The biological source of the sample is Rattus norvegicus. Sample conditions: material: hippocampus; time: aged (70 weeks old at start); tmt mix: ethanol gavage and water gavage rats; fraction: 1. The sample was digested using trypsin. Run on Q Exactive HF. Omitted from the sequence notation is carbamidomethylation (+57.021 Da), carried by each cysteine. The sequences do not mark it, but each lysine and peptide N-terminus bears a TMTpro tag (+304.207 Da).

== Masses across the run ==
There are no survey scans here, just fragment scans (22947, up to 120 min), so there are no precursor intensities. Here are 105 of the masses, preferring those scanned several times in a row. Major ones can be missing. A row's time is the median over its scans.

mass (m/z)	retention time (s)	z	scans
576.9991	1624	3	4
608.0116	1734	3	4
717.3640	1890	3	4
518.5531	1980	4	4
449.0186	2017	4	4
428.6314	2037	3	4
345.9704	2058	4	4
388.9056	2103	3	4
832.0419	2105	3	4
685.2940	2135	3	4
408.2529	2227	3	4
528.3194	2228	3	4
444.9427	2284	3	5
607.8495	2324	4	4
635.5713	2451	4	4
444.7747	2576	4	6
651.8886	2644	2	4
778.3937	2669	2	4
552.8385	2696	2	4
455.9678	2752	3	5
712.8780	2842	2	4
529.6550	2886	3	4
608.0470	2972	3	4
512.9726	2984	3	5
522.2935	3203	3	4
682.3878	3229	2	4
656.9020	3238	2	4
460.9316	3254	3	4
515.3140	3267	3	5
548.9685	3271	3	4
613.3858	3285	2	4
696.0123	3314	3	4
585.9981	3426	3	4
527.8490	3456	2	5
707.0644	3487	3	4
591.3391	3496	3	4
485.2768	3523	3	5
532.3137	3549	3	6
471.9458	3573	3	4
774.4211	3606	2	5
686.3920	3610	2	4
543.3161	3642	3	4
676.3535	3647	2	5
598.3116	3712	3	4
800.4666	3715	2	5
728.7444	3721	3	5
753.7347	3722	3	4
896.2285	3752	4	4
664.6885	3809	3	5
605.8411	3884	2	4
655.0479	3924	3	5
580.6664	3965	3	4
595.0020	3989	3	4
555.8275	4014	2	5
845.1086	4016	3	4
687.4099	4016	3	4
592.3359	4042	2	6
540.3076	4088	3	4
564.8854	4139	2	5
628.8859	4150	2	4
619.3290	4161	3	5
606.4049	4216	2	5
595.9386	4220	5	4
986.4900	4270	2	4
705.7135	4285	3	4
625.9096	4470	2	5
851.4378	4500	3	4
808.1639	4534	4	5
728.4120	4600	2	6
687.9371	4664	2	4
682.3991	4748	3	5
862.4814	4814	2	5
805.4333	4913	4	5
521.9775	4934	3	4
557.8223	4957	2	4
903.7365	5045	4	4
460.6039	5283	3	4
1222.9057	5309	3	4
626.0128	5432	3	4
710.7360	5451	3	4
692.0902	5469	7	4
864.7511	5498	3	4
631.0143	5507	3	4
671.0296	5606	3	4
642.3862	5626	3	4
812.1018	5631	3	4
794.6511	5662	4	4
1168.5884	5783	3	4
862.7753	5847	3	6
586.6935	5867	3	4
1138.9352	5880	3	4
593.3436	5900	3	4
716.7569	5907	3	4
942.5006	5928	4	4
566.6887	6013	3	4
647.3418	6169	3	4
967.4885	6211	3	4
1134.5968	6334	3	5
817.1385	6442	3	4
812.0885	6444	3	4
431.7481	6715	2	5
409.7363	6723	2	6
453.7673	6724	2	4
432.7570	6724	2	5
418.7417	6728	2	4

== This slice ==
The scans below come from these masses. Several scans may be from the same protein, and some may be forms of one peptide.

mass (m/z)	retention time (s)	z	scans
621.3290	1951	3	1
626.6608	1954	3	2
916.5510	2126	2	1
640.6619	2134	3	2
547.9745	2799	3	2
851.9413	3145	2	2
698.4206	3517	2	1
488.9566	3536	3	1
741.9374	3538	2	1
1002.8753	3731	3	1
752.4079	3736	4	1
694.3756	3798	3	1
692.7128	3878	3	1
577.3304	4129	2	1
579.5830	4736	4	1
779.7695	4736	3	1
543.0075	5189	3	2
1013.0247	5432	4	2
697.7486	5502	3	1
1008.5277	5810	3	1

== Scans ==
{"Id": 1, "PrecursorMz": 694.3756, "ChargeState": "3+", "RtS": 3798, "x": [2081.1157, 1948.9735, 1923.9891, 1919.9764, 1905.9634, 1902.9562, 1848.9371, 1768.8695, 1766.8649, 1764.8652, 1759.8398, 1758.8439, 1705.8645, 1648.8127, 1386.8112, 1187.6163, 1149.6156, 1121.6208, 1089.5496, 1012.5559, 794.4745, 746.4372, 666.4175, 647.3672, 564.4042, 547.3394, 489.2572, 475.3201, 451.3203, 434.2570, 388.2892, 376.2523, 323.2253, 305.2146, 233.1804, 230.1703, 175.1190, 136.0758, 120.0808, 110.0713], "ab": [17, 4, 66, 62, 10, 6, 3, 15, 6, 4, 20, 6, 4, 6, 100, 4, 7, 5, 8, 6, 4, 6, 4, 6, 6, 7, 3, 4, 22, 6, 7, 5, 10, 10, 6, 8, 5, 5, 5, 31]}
Best hit: AVQQYLEETQNK plus a sodium ion in place of a proton (+21.982 Da), site not determined, 0.40
Assignments: [(451.3203, "y1"), (794.4745, "y4"), (1187.6163, "y7"), (1705.8645, "y11"), (376.2523, "b1"), (475.3201, "b2"), (2081.1157, "parent"), (136.0758, "immonium Y"), (305.2146, "cleaved tag")]

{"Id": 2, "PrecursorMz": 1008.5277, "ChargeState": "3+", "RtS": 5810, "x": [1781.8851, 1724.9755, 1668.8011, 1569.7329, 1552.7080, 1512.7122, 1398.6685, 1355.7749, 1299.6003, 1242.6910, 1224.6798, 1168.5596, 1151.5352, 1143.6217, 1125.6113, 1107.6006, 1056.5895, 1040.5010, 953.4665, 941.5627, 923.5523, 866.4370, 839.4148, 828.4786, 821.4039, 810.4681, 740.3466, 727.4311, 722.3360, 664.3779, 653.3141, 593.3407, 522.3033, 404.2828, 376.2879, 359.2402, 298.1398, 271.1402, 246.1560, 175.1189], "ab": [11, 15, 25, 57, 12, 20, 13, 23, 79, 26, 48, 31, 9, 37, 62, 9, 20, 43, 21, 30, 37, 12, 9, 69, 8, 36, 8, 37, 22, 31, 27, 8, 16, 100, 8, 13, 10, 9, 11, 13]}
Best hit: VPPETIDSVIVGNVMQSSSDAAYLAR, 0.99
Assignments: [(175.1189, "y1"), (246.1560, "y2"), (359.2402, "y3"), (522.3033, "y4"), (593.3407, "y5"), (664.3779, "y6"), (866.4370, "y8"), (953.4665, "y9"), (1040.5010, "y10"), (1168.5596, "y11"), (1299.6003, "y12"), (1398.6685, "y13"), (1512.7122, "y14"), (1569.7329, "y15"), (1668.8011, "y16"), (1781.8851, "y17"), (404.2828, "b1"), (727.4311, "b4"), (828.4786, "b5"), (941.5627, "b6"), (1056.5895, "b7"), (1143.6217, "b8"), (1242.6910, "b9"), (1355.7749, "b10"), (1724.9755, "b14"), (1151.5352, "y11-17"), (1552.7080, "y15-17"), (810.4681, "b5-18"), (923.5523, "b6-18"), (1125.6113, "b8-18"), (1224.6798, "b9-18"), (376.2879, "a1"), (271.1402, "int(VGN)"), (653.3141, "int(PPETID)")]

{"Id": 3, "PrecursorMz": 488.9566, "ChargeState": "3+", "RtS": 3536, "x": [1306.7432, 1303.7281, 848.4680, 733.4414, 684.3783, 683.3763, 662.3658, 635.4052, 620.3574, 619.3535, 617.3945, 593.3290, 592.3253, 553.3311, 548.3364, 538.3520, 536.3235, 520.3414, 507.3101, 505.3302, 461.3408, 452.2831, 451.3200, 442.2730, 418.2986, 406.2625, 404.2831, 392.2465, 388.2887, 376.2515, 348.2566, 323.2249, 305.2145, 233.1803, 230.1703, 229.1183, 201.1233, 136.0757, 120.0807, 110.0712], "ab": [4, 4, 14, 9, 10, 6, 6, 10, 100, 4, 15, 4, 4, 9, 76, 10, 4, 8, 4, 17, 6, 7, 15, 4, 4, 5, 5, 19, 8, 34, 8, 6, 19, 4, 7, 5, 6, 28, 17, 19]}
Best hit: SLDLDPS[Dehydrated]K, 0.65; alternatively SLDLD[Dehydrated]PSK, 0.15
Assignments (best match): [(451.3200, "y1"), (520.3414, "y2"), (617.3945, "y3"), (392.2465, "b1"), (505.3302, "b2"), (620.3574, "b3"), (733.4414, "b4"), (848.4680, "b5"), (305.2145, "cleaved tag")]

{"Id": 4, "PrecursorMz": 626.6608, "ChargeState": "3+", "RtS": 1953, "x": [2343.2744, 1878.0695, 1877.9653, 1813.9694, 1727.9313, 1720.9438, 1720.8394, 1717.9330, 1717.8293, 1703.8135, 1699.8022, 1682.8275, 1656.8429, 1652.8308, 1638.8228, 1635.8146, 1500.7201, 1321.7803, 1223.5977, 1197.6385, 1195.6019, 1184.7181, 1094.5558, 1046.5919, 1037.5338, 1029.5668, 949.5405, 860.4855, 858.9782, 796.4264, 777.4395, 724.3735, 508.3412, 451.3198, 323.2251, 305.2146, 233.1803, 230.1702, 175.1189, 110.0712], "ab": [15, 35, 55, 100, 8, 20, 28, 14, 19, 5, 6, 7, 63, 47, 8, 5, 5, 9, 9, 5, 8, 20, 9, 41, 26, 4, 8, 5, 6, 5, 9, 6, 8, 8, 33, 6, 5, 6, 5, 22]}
Best hit: RYPGSGDGEM[Oxidation]GK, 0.90
Assignments: [(451.3198, "y1"), (508.3412, "y2"), (1037.5338, "b7"), (1094.5558, "b8"), (1223.5977, "b9"), (777.4395, "y5-64"), (1195.6019, "a9"), (1877.9653, "parent"), (305.2146, "cleaved tag")]

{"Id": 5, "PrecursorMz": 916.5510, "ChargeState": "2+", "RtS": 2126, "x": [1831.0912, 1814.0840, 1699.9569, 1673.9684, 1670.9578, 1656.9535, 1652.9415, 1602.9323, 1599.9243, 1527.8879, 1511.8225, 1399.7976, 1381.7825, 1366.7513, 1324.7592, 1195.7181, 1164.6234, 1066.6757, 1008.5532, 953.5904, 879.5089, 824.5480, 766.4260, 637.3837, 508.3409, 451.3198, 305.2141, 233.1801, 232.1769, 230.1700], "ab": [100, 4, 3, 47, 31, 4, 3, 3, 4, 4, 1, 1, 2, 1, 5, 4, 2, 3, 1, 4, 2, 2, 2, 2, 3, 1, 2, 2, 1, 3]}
Best hit: SKELEEGK, 0.90
Assignments: [(451.3198, "y1"), (508.3409, "y2"), (637.3837, "y3"), (766.4260, "y4"), (879.5089, "y5"), (1008.5532, "y6"), (824.5480, "b2"), (953.5904, "b3"), (1066.6757, "b4"), (1195.7181, "b5"), (1324.7592, "b6"), (1381.7825, "b7"), (305.2141, "cleaved tag")]

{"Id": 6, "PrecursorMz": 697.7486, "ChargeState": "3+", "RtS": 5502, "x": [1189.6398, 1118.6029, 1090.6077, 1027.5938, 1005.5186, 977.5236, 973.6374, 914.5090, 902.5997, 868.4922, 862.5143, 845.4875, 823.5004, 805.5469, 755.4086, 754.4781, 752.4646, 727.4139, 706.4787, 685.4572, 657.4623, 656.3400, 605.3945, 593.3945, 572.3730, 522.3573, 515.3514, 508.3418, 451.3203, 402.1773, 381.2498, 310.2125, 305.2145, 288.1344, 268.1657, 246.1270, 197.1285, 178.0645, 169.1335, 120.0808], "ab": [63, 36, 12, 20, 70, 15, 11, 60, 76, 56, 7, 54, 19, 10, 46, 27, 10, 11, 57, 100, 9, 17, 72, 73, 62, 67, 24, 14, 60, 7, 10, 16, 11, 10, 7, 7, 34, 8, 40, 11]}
Best hit: PIGLCCIAPVLAAK, 0.99
Assignments: [(451.3203, "y1"), (522.3573, "y2"), (593.3945, "y3"), (706.4787, "y4"), (805.5469, "y5"), (902.5997, "y6"), (973.6374, "y7"), (515.3514, "b2"), (572.3730, "b3"), (685.4572, "b4"), (845.4875, "b5"), (1005.5186, "b6"), (1118.6029, "b7"), (1189.6398, "b8"), (657.4623, "a4"), (977.5236, "a6"), (1090.6077, "a7"), (169.1335, "int(PV-28)"), (197.1285, "int(PV)"), (268.1657, "int(APV)"), (310.2125, "int(PVL)"), (381.2498, "int(IAPV)"), (305.2145, "cleaved tag")]

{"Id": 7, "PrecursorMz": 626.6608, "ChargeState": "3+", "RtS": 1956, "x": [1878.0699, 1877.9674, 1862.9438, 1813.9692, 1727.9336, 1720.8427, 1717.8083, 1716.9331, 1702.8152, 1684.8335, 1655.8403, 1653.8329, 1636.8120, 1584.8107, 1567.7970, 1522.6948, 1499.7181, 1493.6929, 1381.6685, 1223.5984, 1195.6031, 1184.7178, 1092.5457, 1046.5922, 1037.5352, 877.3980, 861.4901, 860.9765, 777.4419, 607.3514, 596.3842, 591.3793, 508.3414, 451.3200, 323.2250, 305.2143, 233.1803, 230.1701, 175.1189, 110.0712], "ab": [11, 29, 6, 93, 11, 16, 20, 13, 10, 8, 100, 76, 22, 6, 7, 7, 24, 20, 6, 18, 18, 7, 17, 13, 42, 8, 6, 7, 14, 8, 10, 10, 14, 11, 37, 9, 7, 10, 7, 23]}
The same precursor as scan 4 and at about the same time. The peaks in common include scan 4's b7, b9, y1 and y2.
Best hit: RYPGSGDGEM[Oxidation]GK, 0.90
Assignments: [(451.3200, "y1"), (508.3414, "y2"), (1037.5352, "b7"), (1223.5984, "b9"), (591.3793, "y3-64"), (777.4419, "y5-64"), (607.3514, "b2-17"), (596.3842, "a2"), (1195.6031, "a9"), (1877.9674, "parent"), (305.2143, "cleaved tag")]

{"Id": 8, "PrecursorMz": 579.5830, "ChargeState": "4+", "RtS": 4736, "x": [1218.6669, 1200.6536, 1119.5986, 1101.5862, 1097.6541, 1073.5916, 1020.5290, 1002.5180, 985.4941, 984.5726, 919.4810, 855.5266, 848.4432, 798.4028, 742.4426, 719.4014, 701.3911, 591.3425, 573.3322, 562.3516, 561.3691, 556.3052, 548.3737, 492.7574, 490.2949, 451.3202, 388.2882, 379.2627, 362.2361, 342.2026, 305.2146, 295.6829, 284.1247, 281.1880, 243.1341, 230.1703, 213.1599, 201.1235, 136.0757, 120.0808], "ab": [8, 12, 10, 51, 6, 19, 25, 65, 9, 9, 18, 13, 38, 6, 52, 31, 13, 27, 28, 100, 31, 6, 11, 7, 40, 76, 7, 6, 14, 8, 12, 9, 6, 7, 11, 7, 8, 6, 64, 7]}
Best hit: GQTQEATVVLEIYQK, 0.99
Assignments: [(451.3202, "y1"), (742.4426, "y3"), (855.5266, "y4"), (984.5726, "y5"), (1097.6541, "y6"), (362.2361, "b1"), (490.2949, "b2"), (591.3425, "b3"), (719.4014, "b4"), (848.4432, "b5"), (919.4810, "b6"), (1020.5290, "b7"), (1119.5986, "b8"), (1218.6669, "b9"), (561.3691, "y2-18"), (562.3516, "y2-17"), (573.3322, "b3-18"), (701.3911, "b4-18"), (1002.5180, "b7-18"), (1101.5862, "b8-18"), (1200.6536, "b9-18"), (201.1235, "int(TV)"), (213.1599, "int(VL)"), (243.1341, "int(LE)"), (342.2026, "int(VLE)"), (136.0757, "immonium Y"), (305.2146, "cleaved tag")]

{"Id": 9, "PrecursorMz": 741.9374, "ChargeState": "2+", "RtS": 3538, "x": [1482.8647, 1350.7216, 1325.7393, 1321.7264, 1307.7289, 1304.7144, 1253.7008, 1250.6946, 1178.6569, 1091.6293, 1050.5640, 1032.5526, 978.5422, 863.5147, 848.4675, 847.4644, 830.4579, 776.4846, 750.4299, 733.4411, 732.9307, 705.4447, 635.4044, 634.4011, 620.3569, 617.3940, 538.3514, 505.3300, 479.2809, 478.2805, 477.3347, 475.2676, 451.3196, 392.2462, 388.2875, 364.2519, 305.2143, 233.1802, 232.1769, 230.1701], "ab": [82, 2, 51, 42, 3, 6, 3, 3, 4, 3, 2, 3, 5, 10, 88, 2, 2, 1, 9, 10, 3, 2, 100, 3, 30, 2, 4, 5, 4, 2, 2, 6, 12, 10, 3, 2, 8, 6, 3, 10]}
Best hit: SLDLDPSK, 0.99
Assignments: [(451.3196, "y1"), (538.3514, "y2"), (635.4044, "y3"), (750.4299, "y4"), (863.5147, "y5"), (978.5422, "y6"), (1091.6293, "y7"), (392.2462, "b1"), (505.3300, "b2"), (620.3569, "b3"), (733.4411, "b4"), (848.4675, "b5"), (1032.5526, "b7"), (617.3940, "y3-18"), (830.4579, "b5-18"), (364.2519, "a1"), (477.3347, "a2"), (705.4447, "a4"), (732.9307, "parent-18^2"), (1482.8647, "parent"), (305.2143, "cleaved tag")]

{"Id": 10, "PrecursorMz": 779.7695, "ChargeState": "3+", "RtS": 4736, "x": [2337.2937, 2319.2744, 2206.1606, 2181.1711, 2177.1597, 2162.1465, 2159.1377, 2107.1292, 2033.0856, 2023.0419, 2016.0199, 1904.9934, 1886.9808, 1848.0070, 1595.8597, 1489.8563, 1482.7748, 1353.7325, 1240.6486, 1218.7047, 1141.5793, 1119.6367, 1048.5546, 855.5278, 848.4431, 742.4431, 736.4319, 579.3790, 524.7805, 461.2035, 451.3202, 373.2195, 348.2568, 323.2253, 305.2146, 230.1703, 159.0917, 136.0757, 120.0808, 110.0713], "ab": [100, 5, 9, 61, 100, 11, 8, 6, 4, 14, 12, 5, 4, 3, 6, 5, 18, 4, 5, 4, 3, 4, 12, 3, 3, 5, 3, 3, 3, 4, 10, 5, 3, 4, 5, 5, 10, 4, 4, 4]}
Relative to scan 8, the neutral mass is about 21.98 Da heavier. Shared peaks include that scan's b5, y1, y3 and y4. Shifted by that mass: that scan's y6 to 1119.6367.
Best hit: GQTQEATVVLEIYQK, carrying a sodium ion in place of a proton (+21.982 Da) at an undetermined site, 0.90
Assignments: [(451.3202, "y1"), (579.3790, "y2"), (742.4431, "y3"), (855.5278, "y4"), (1119.6367, "y6"), (1218.7047, "y7"), (1489.8563, "y10"), (1848.0070, "y13"), (848.4431, "b5"), (1482.7748, "b11"), (1595.8597, "b12"), (1886.9808, "b14"), (736.4319, "y10-18^2"), (2337.2937, "parent"), (136.0757, "immonium Y"), (305.2146, "cleaved tag")]

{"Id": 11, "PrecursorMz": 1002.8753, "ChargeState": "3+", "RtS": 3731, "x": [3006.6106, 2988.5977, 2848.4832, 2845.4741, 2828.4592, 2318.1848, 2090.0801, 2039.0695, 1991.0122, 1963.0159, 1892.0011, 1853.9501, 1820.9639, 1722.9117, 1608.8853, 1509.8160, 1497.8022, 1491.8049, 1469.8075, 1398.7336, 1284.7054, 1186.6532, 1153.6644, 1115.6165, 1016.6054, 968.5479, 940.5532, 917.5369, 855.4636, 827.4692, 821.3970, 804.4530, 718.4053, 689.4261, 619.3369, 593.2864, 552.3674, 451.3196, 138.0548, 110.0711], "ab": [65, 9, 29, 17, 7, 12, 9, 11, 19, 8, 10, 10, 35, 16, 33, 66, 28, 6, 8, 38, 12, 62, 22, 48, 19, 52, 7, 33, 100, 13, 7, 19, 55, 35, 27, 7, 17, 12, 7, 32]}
Best hit: GGAEVHIFAPDVPQMHVIDHTK, 0.99
Assignments: [(451.3196, "y1"), (552.3674, "y2"), (689.4261, "y3"), (804.4530, "y4"), (917.5369, "y5"), (1016.6054, "y6"), (1153.6644, "y7"), (1284.7054, "y8"), (1509.8160, "y10"), (1608.8853, "y11"), (1820.9639, "y13"), (1892.0011, "y14"), (2039.0695, "y15"), (619.3369, "b4"), (718.4053, "b5"), (855.4636, "b6"), (968.5479, "b7"), (1115.6165, "b8"), (1186.6532, "b9"), (1398.7336, "b11"), (1497.8022, "b12"), (1722.9117, "b14"), (1853.9501, "b15"), (1991.0122, "b16"), (2090.0801, "b17"), (2318.1848, "b19"), (1491.8049, "y10-18"), (827.4692, "a6"), (940.5532, "a7"), (1469.8075, "a12"), (1963.0159, "a16"), (3006.6106, "parent"), (593.2864, "int(PQMHV)"), (110.0711, "immonium H")]

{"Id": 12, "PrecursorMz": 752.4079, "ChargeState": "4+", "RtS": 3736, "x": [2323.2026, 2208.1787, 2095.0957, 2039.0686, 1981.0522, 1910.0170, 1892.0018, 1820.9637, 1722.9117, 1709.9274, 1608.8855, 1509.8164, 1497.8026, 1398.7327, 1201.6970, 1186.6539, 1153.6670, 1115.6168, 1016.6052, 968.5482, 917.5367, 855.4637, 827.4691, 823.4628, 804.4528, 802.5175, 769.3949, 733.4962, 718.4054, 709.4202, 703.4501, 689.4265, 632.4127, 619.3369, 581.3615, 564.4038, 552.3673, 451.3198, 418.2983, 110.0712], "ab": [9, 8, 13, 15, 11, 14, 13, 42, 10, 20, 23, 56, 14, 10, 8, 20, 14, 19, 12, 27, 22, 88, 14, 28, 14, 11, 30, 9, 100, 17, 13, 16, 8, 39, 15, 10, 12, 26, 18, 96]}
Same neutral mass as scan 11, at another charge and at about the same time. Recurring here: that scan's y5, y6, y7, y10, y11, y13, y14 and y15.
Best hit: GGAEVHIFAPDVPQMHVIDHTK, 0.99
Assignments: [(451.3198, "y1"), (552.3673, "y2"), (689.4265, "y3"), (804.4528, "y4"), (917.5367, "y5"), (1016.6052, "y6"), (1153.6670, "y7"), (1509.8164, "y10"), (1608.8855, "y11"), (1820.9637, "y13"), (1892.0018, "y14"), (2039.0686, "y15"), (619.3369, "b4"), (718.4054, "b5"), (855.4637, "b6"), (968.5482, "b7"), (1115.6168, "b8"), (1186.6539, "b9"), (1398.7327, "b11"), (1497.8026, "b12"), (1722.9117, "b14"), (827.4691, "a6"), (110.0712, "immonium H")]

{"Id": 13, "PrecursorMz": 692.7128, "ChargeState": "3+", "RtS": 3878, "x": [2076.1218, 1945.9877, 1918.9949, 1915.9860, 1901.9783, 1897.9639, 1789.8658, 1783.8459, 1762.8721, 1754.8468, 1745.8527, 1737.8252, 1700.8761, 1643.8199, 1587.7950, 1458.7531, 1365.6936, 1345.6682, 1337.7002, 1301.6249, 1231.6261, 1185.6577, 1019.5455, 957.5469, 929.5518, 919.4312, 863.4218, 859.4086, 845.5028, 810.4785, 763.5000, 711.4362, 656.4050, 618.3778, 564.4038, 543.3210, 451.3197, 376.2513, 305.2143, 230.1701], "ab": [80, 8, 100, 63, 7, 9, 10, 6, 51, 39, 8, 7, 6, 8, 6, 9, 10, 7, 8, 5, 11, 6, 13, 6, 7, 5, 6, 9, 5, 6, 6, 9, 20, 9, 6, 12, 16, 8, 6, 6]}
Best hit: AIEINPDSAQPYK and a sodium ion in place of a proton (+21.982 Da), position not fixed by the fragments, 0.90
Assignments: [(451.3197, "y1"), (711.4362, "y3"), (1231.6261, "y8"), (1345.6682, "y9"), (1458.7531, "y10"), (1587.7950, "y11"), (1700.8761, "y12"), (376.2513, "b1"), (618.3778, "b3"), (845.5028, "b5"), (1365.6936, "b10"), (1337.7002, "a10"), (2076.1218, "parent"), (305.2143, "cleaved tag")]

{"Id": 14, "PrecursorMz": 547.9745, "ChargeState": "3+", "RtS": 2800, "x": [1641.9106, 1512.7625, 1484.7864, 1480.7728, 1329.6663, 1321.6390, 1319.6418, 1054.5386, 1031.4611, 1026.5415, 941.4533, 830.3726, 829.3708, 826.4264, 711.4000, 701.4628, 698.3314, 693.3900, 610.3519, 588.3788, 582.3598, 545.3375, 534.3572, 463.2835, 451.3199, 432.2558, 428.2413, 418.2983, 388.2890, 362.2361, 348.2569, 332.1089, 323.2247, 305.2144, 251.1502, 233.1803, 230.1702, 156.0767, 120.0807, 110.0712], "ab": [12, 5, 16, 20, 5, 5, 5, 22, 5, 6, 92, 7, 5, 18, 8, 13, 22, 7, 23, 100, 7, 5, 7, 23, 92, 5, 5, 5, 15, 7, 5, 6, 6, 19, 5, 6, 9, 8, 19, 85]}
Best hit: GTFTDDLHK, 0.99
Assignments: [(451.3199, "y1"), (588.3788, "y2"), (701.4628, "y3"), (362.2361, "b1"), (463.2835, "b2"), (610.3519, "b3"), (711.4000, "b4"), (826.4264, "b5"), (941.4533, "b6"), (1054.5386, "b7"), (693.3900, "b4-18"), (582.3598, "a3"), (1026.5415, "a7"), (1641.9106, "parent"), (251.1502, "int(LH)"), (332.1089, "int(TDD)"), (110.0712, "immonium H"), (120.0807, "immonium F"), (305.2144, "cleaved tag")]

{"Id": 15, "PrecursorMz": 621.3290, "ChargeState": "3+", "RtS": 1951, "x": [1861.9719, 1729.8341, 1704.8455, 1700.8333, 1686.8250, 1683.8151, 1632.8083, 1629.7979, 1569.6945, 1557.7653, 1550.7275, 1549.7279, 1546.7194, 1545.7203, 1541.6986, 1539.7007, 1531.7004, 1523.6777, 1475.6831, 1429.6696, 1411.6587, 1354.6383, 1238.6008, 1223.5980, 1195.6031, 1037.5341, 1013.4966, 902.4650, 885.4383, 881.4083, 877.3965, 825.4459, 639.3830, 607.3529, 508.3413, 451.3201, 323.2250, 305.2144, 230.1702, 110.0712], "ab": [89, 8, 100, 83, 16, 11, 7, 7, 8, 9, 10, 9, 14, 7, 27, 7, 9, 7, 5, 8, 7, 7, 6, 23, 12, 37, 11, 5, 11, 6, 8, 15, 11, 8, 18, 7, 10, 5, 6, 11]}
Relative to scan 4, the neutral mass is about 16.00 Da lighter. The peaks in common include scan 4's b7, b9, y1 and y2.
Best hit: RYPGSGDGEMGK, 0.90
Assignments: [(451.3201, "y1"), (508.3413, "y2"), (639.3830, "y3"), (825.4459, "y5"), (1238.6008, "y10"), (1037.5341, "b7"), (1223.5980, "b9"), (1354.6383, "b10"), (1411.6587, "b11"), (607.3529, "b2-17"), (1195.6031, "a9"), (1861.9719, "parent"), (305.2144, "cleaved tag")]

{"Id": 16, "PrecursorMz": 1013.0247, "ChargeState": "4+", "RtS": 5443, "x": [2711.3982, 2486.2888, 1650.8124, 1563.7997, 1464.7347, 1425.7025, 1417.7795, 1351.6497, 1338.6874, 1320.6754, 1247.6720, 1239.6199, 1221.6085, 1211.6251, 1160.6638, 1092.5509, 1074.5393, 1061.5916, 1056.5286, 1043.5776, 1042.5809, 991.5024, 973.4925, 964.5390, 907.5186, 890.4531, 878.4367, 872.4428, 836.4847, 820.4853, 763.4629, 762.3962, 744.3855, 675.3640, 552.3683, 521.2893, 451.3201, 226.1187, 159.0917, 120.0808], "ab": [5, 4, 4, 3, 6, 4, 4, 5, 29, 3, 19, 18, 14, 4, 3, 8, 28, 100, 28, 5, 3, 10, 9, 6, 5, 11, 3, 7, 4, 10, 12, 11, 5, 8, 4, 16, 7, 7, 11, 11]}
Best hit: SEPGSQTTFVPQPLGAGQESESLGLWPGSGPNTK, 0.99
Assignments: [(451.3201, "y1"), (552.3683, "y2"), (763.4629, "y4"), (820.4853, "y5"), (907.5186, "y6"), (964.5390, "y7"), (1061.5916, "y8"), (1247.6720, "y9"), (1417.7795, "y11"), (1074.5393, "y18^2"), (2486.2888, "y22"), (2711.3982, "y24"), (521.2893, "b2"), (675.3640, "b4"), (762.3962, "b5"), (890.4531, "b6"), (991.5024, "b7"), (1092.5509, "b8"), (1239.6199, "b9"), (1338.6874, "b10"), (1563.7997, "b12"), (1043.5776, "y8-18"), (744.3855, "b5-18"), (872.4428, "b6-18"), (973.4925, "b7-18"), (1221.6085, "b9-18"), (1320.6754, "b10-18"), (1211.6251, "a9"), (226.1187, "int(PQ)"), (120.0808, "immonium F"), (159.0917, "immonium W")]

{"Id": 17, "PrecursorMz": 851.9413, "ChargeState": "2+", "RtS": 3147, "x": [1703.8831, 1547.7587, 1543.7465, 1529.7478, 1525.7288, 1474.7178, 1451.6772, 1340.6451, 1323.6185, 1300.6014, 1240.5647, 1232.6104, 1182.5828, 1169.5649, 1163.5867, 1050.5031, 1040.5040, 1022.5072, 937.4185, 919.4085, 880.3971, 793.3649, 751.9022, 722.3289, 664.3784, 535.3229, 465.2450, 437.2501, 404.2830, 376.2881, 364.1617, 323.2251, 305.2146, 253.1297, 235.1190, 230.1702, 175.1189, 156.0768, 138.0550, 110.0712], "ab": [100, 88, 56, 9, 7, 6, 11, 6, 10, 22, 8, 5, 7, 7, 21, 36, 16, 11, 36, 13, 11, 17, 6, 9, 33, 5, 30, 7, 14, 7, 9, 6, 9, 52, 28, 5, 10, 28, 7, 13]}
Against scan 2, the neutral mass is about 1320.69 Da lighter. Recurring here: scan 2's b1, y1, y6 and y10.
Best hit: VMQSSSDAAYLAR, 0.80
Assignments: [(175.1189, "y1"), (664.3784, "y6"), (1040.5040, "y10"), (404.2830, "b1"), (535.3229, "b2"), (376.2881, "a1"), (305.2146, "cleaved tag")]

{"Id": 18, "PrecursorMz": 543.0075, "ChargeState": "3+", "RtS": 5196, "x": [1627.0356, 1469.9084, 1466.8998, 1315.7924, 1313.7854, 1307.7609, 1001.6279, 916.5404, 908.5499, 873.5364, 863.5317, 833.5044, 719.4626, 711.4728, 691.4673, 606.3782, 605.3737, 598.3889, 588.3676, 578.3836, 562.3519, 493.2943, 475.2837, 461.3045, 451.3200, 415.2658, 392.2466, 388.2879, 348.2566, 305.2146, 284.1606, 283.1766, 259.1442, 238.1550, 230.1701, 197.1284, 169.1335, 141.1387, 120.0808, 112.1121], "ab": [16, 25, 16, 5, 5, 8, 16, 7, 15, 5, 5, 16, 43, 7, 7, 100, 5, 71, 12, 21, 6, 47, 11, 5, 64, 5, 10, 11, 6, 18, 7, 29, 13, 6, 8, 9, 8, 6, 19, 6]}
Best hit: STLINT[Dehydrated]LFK, 0.90
Assignments: [(451.3200, "y1"), (598.3889, "y2"), (711.4728, "y3"), (908.5499, "y5"), (392.2466, "b1"), (493.2943, "b2"), (606.3782, "b3"), (719.4626, "b4"), (833.5044, "b5"), (916.5404, "b6"), (475.2837, "b2-18"), (588.3676, "b3-18"), (578.3836, "a3"), (691.4673, "a4"), (169.1335, "int(T[Dehydrated]L-28)"), (197.1284, "int(T[Dehydrated]L)"), (120.0808, "immonium F"), (305.2146, "cleaved tag")]

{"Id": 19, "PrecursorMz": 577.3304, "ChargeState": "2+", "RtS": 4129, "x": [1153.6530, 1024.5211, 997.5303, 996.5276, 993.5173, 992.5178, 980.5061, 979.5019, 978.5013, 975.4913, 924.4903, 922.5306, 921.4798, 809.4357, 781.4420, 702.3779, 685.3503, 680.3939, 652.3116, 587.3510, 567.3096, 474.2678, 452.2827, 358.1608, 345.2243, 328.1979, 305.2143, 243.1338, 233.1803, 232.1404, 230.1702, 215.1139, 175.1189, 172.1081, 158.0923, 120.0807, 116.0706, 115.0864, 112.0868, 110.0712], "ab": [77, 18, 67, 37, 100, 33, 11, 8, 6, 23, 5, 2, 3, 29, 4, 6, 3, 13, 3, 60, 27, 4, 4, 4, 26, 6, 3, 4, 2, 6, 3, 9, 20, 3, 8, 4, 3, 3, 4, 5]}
Best hit: FDIELGR, 0.60; alternatively FDIEIGR, 0.40
Assignments (best match): [(175.1189, "y1"), (232.1404, "y2"), (345.2243, "y3"), (474.2678, "y4"), (587.3510, "y5"), (702.3779, "y6"), (452.2827, "b1"), (567.3096, "b2"), (680.3939, "b3"), (809.4357, "b4"), (158.0923, "y1-17"), (215.1139, "y2-17"), (328.1979, "y3-17"), (685.3503, "y6-17"), (781.4420, "a4"), (1153.6530, "parent"), (358.1608, "int(DIE)"), (112.0868, "immonium R-17"), (120.0807, "immonium F"), (305.2143, "cleaved tag")]

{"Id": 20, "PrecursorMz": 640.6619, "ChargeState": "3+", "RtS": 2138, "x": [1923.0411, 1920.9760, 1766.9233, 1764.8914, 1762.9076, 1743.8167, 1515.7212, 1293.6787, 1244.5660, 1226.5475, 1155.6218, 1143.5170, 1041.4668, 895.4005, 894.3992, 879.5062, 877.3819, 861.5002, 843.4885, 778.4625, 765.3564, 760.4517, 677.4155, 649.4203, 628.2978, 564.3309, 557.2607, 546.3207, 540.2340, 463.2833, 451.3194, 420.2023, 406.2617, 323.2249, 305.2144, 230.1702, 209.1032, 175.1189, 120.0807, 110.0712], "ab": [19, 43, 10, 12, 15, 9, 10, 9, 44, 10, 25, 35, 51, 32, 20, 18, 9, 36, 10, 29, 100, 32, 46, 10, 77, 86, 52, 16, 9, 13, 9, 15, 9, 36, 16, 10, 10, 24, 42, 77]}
Best hit: TGTITTFEHAHNMR, 0.99
Assignments: [(175.1189, "y1"), (420.2023, "y3"), (557.2607, "y4"), (628.2978, "y5"), (765.3564, "y6"), (894.3992, "y7"), (1041.4668, "y8"), (406.2617, "b1"), (463.2833, "b2"), (564.3309, "b3"), (677.4155, "b4"), (778.4625, "b5"), (879.5062, "b6"), (1155.6218, "b8"), (540.2340, "y4-17"), (1226.5475, "y10-17"), (546.3207, "b3-18"), (760.4517, "b5-18"), (861.5002, "b6-18"), (649.4203, "a4"), (209.1032, "int(HA)"), (110.0712, "immonium H"), (120.0807, "immonium F"), (305.2144, "cleaved tag")]

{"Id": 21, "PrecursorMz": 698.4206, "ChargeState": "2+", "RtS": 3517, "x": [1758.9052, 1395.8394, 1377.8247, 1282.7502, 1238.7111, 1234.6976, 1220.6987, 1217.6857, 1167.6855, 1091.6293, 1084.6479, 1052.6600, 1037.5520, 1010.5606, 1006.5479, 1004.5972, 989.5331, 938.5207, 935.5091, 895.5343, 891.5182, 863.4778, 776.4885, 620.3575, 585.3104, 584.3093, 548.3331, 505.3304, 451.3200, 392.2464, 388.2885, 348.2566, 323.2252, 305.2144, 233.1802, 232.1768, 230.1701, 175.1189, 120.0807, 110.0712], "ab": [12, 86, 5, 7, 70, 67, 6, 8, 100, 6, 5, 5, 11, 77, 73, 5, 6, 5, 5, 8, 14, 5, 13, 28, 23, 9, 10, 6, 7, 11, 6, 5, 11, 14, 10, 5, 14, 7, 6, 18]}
Best hit: VTDPEVK, 0.80
Assignments: [(451.3200, "y1"), (776.4885, "y4"), (891.5182, "y5"), (505.3304, "b2"), (620.3575, "b3"), (1395.8394, "parent"), (305.2144, "cleaved tag")]

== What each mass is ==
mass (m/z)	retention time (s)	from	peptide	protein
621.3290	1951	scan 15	RYPGSGDGEMGK	Gmds
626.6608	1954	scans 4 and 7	RYPGSGDGEM[Oxidation]GK	Gmds
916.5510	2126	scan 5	SKELEEGK	Ncam2
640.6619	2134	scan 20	TGTITTFEHAHNMR	Eef2
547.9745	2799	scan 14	GTFTDDLHK	Wnk2
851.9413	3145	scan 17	VMQSSSDAAYLAR (uncertain)	Acaa2, if the peptide is right
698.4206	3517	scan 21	VTDPEVK (uncertain)	a variant or close relative of Wnk2, if the peptide is right
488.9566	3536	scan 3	SLDLDPS[Dehydrated]K (uncertain)	Acaa2, if the peptide is right
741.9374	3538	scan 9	SLDLDPSK	Acaa2
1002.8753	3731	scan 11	GGAEVHIFAPDVPQMHVIDHTK	ES1 protein homolog, mitochondrial (P56571)
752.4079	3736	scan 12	GGAEVHIFAPDVPQMHVIDHTK	ES1 protein homolog, mitochondrial (P56571)
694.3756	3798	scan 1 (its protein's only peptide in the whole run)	AVQQYLEETQNK with a sodium ion in place of a proton (+21.982 Da) (unlocalised) (only a guess)	Akap7, if the peptide is right (rests on one peptide)
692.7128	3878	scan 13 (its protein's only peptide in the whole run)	AIEINPDSAQPYK + a sodium ion in place of a proton (+21.982 Da) (site open)	St13 (rests on one peptide)
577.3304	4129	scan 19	FDIELGR (I or L uncertain)	Wnk2 (or a close relative)
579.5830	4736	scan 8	GQTQEATVVLEIYQK	Ncam2
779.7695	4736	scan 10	GQTQEATVVLEIYQK and a sodium ion in place of a proton (+21.982 Da), position not fixed by the fragments	Ncam2
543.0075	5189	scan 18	STLINT[Dehydrated]LFK	Septin9
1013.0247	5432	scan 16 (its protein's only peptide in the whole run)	SEPGSQTTFVPQPLGAGQESESLGLWPGSGPNTK	Osbp2 (rests on one peptide)
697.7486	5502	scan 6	PIGLCCIAPVLAAK	ES1 protein homolog, mitochondrial (P56571)
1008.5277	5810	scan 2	VPPETIDSVIVGNVMQSSSDAAYLAR	Acaa2

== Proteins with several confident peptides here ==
- Scans 2 and 9: 2 peptides of 3-ketoacyl-CoA thiolase, mitochondrial (Acaa2, P13437). These scans cover residues 46-71 and 333-340 of its 397 residues. Scans 3 and 17 may belong here too.
- Scans 5, 8 and 10: 2 peptides of Neural cell adhesion molecule 2 (Ncam2, Q6RKB3). These scans cover residues 100-114 and 750-757 of its 837 residues.
- Scans 6, 11 and 12: 2 peptides of ES1 protein homolog, mitochondrial (P56571). These scans cover residues 71-92 and 170-183 of its 266 residues.
- Scans 14 and 19: 2 peptides of non-specific serine/threonine protein kinase (Wnk2, A0A0G2KAS8). These scans cover residues 197-203 and 2061-2069 of its 2153 residues. 1 of the peptides could also come from a close relative. Scan 21 may belong here too.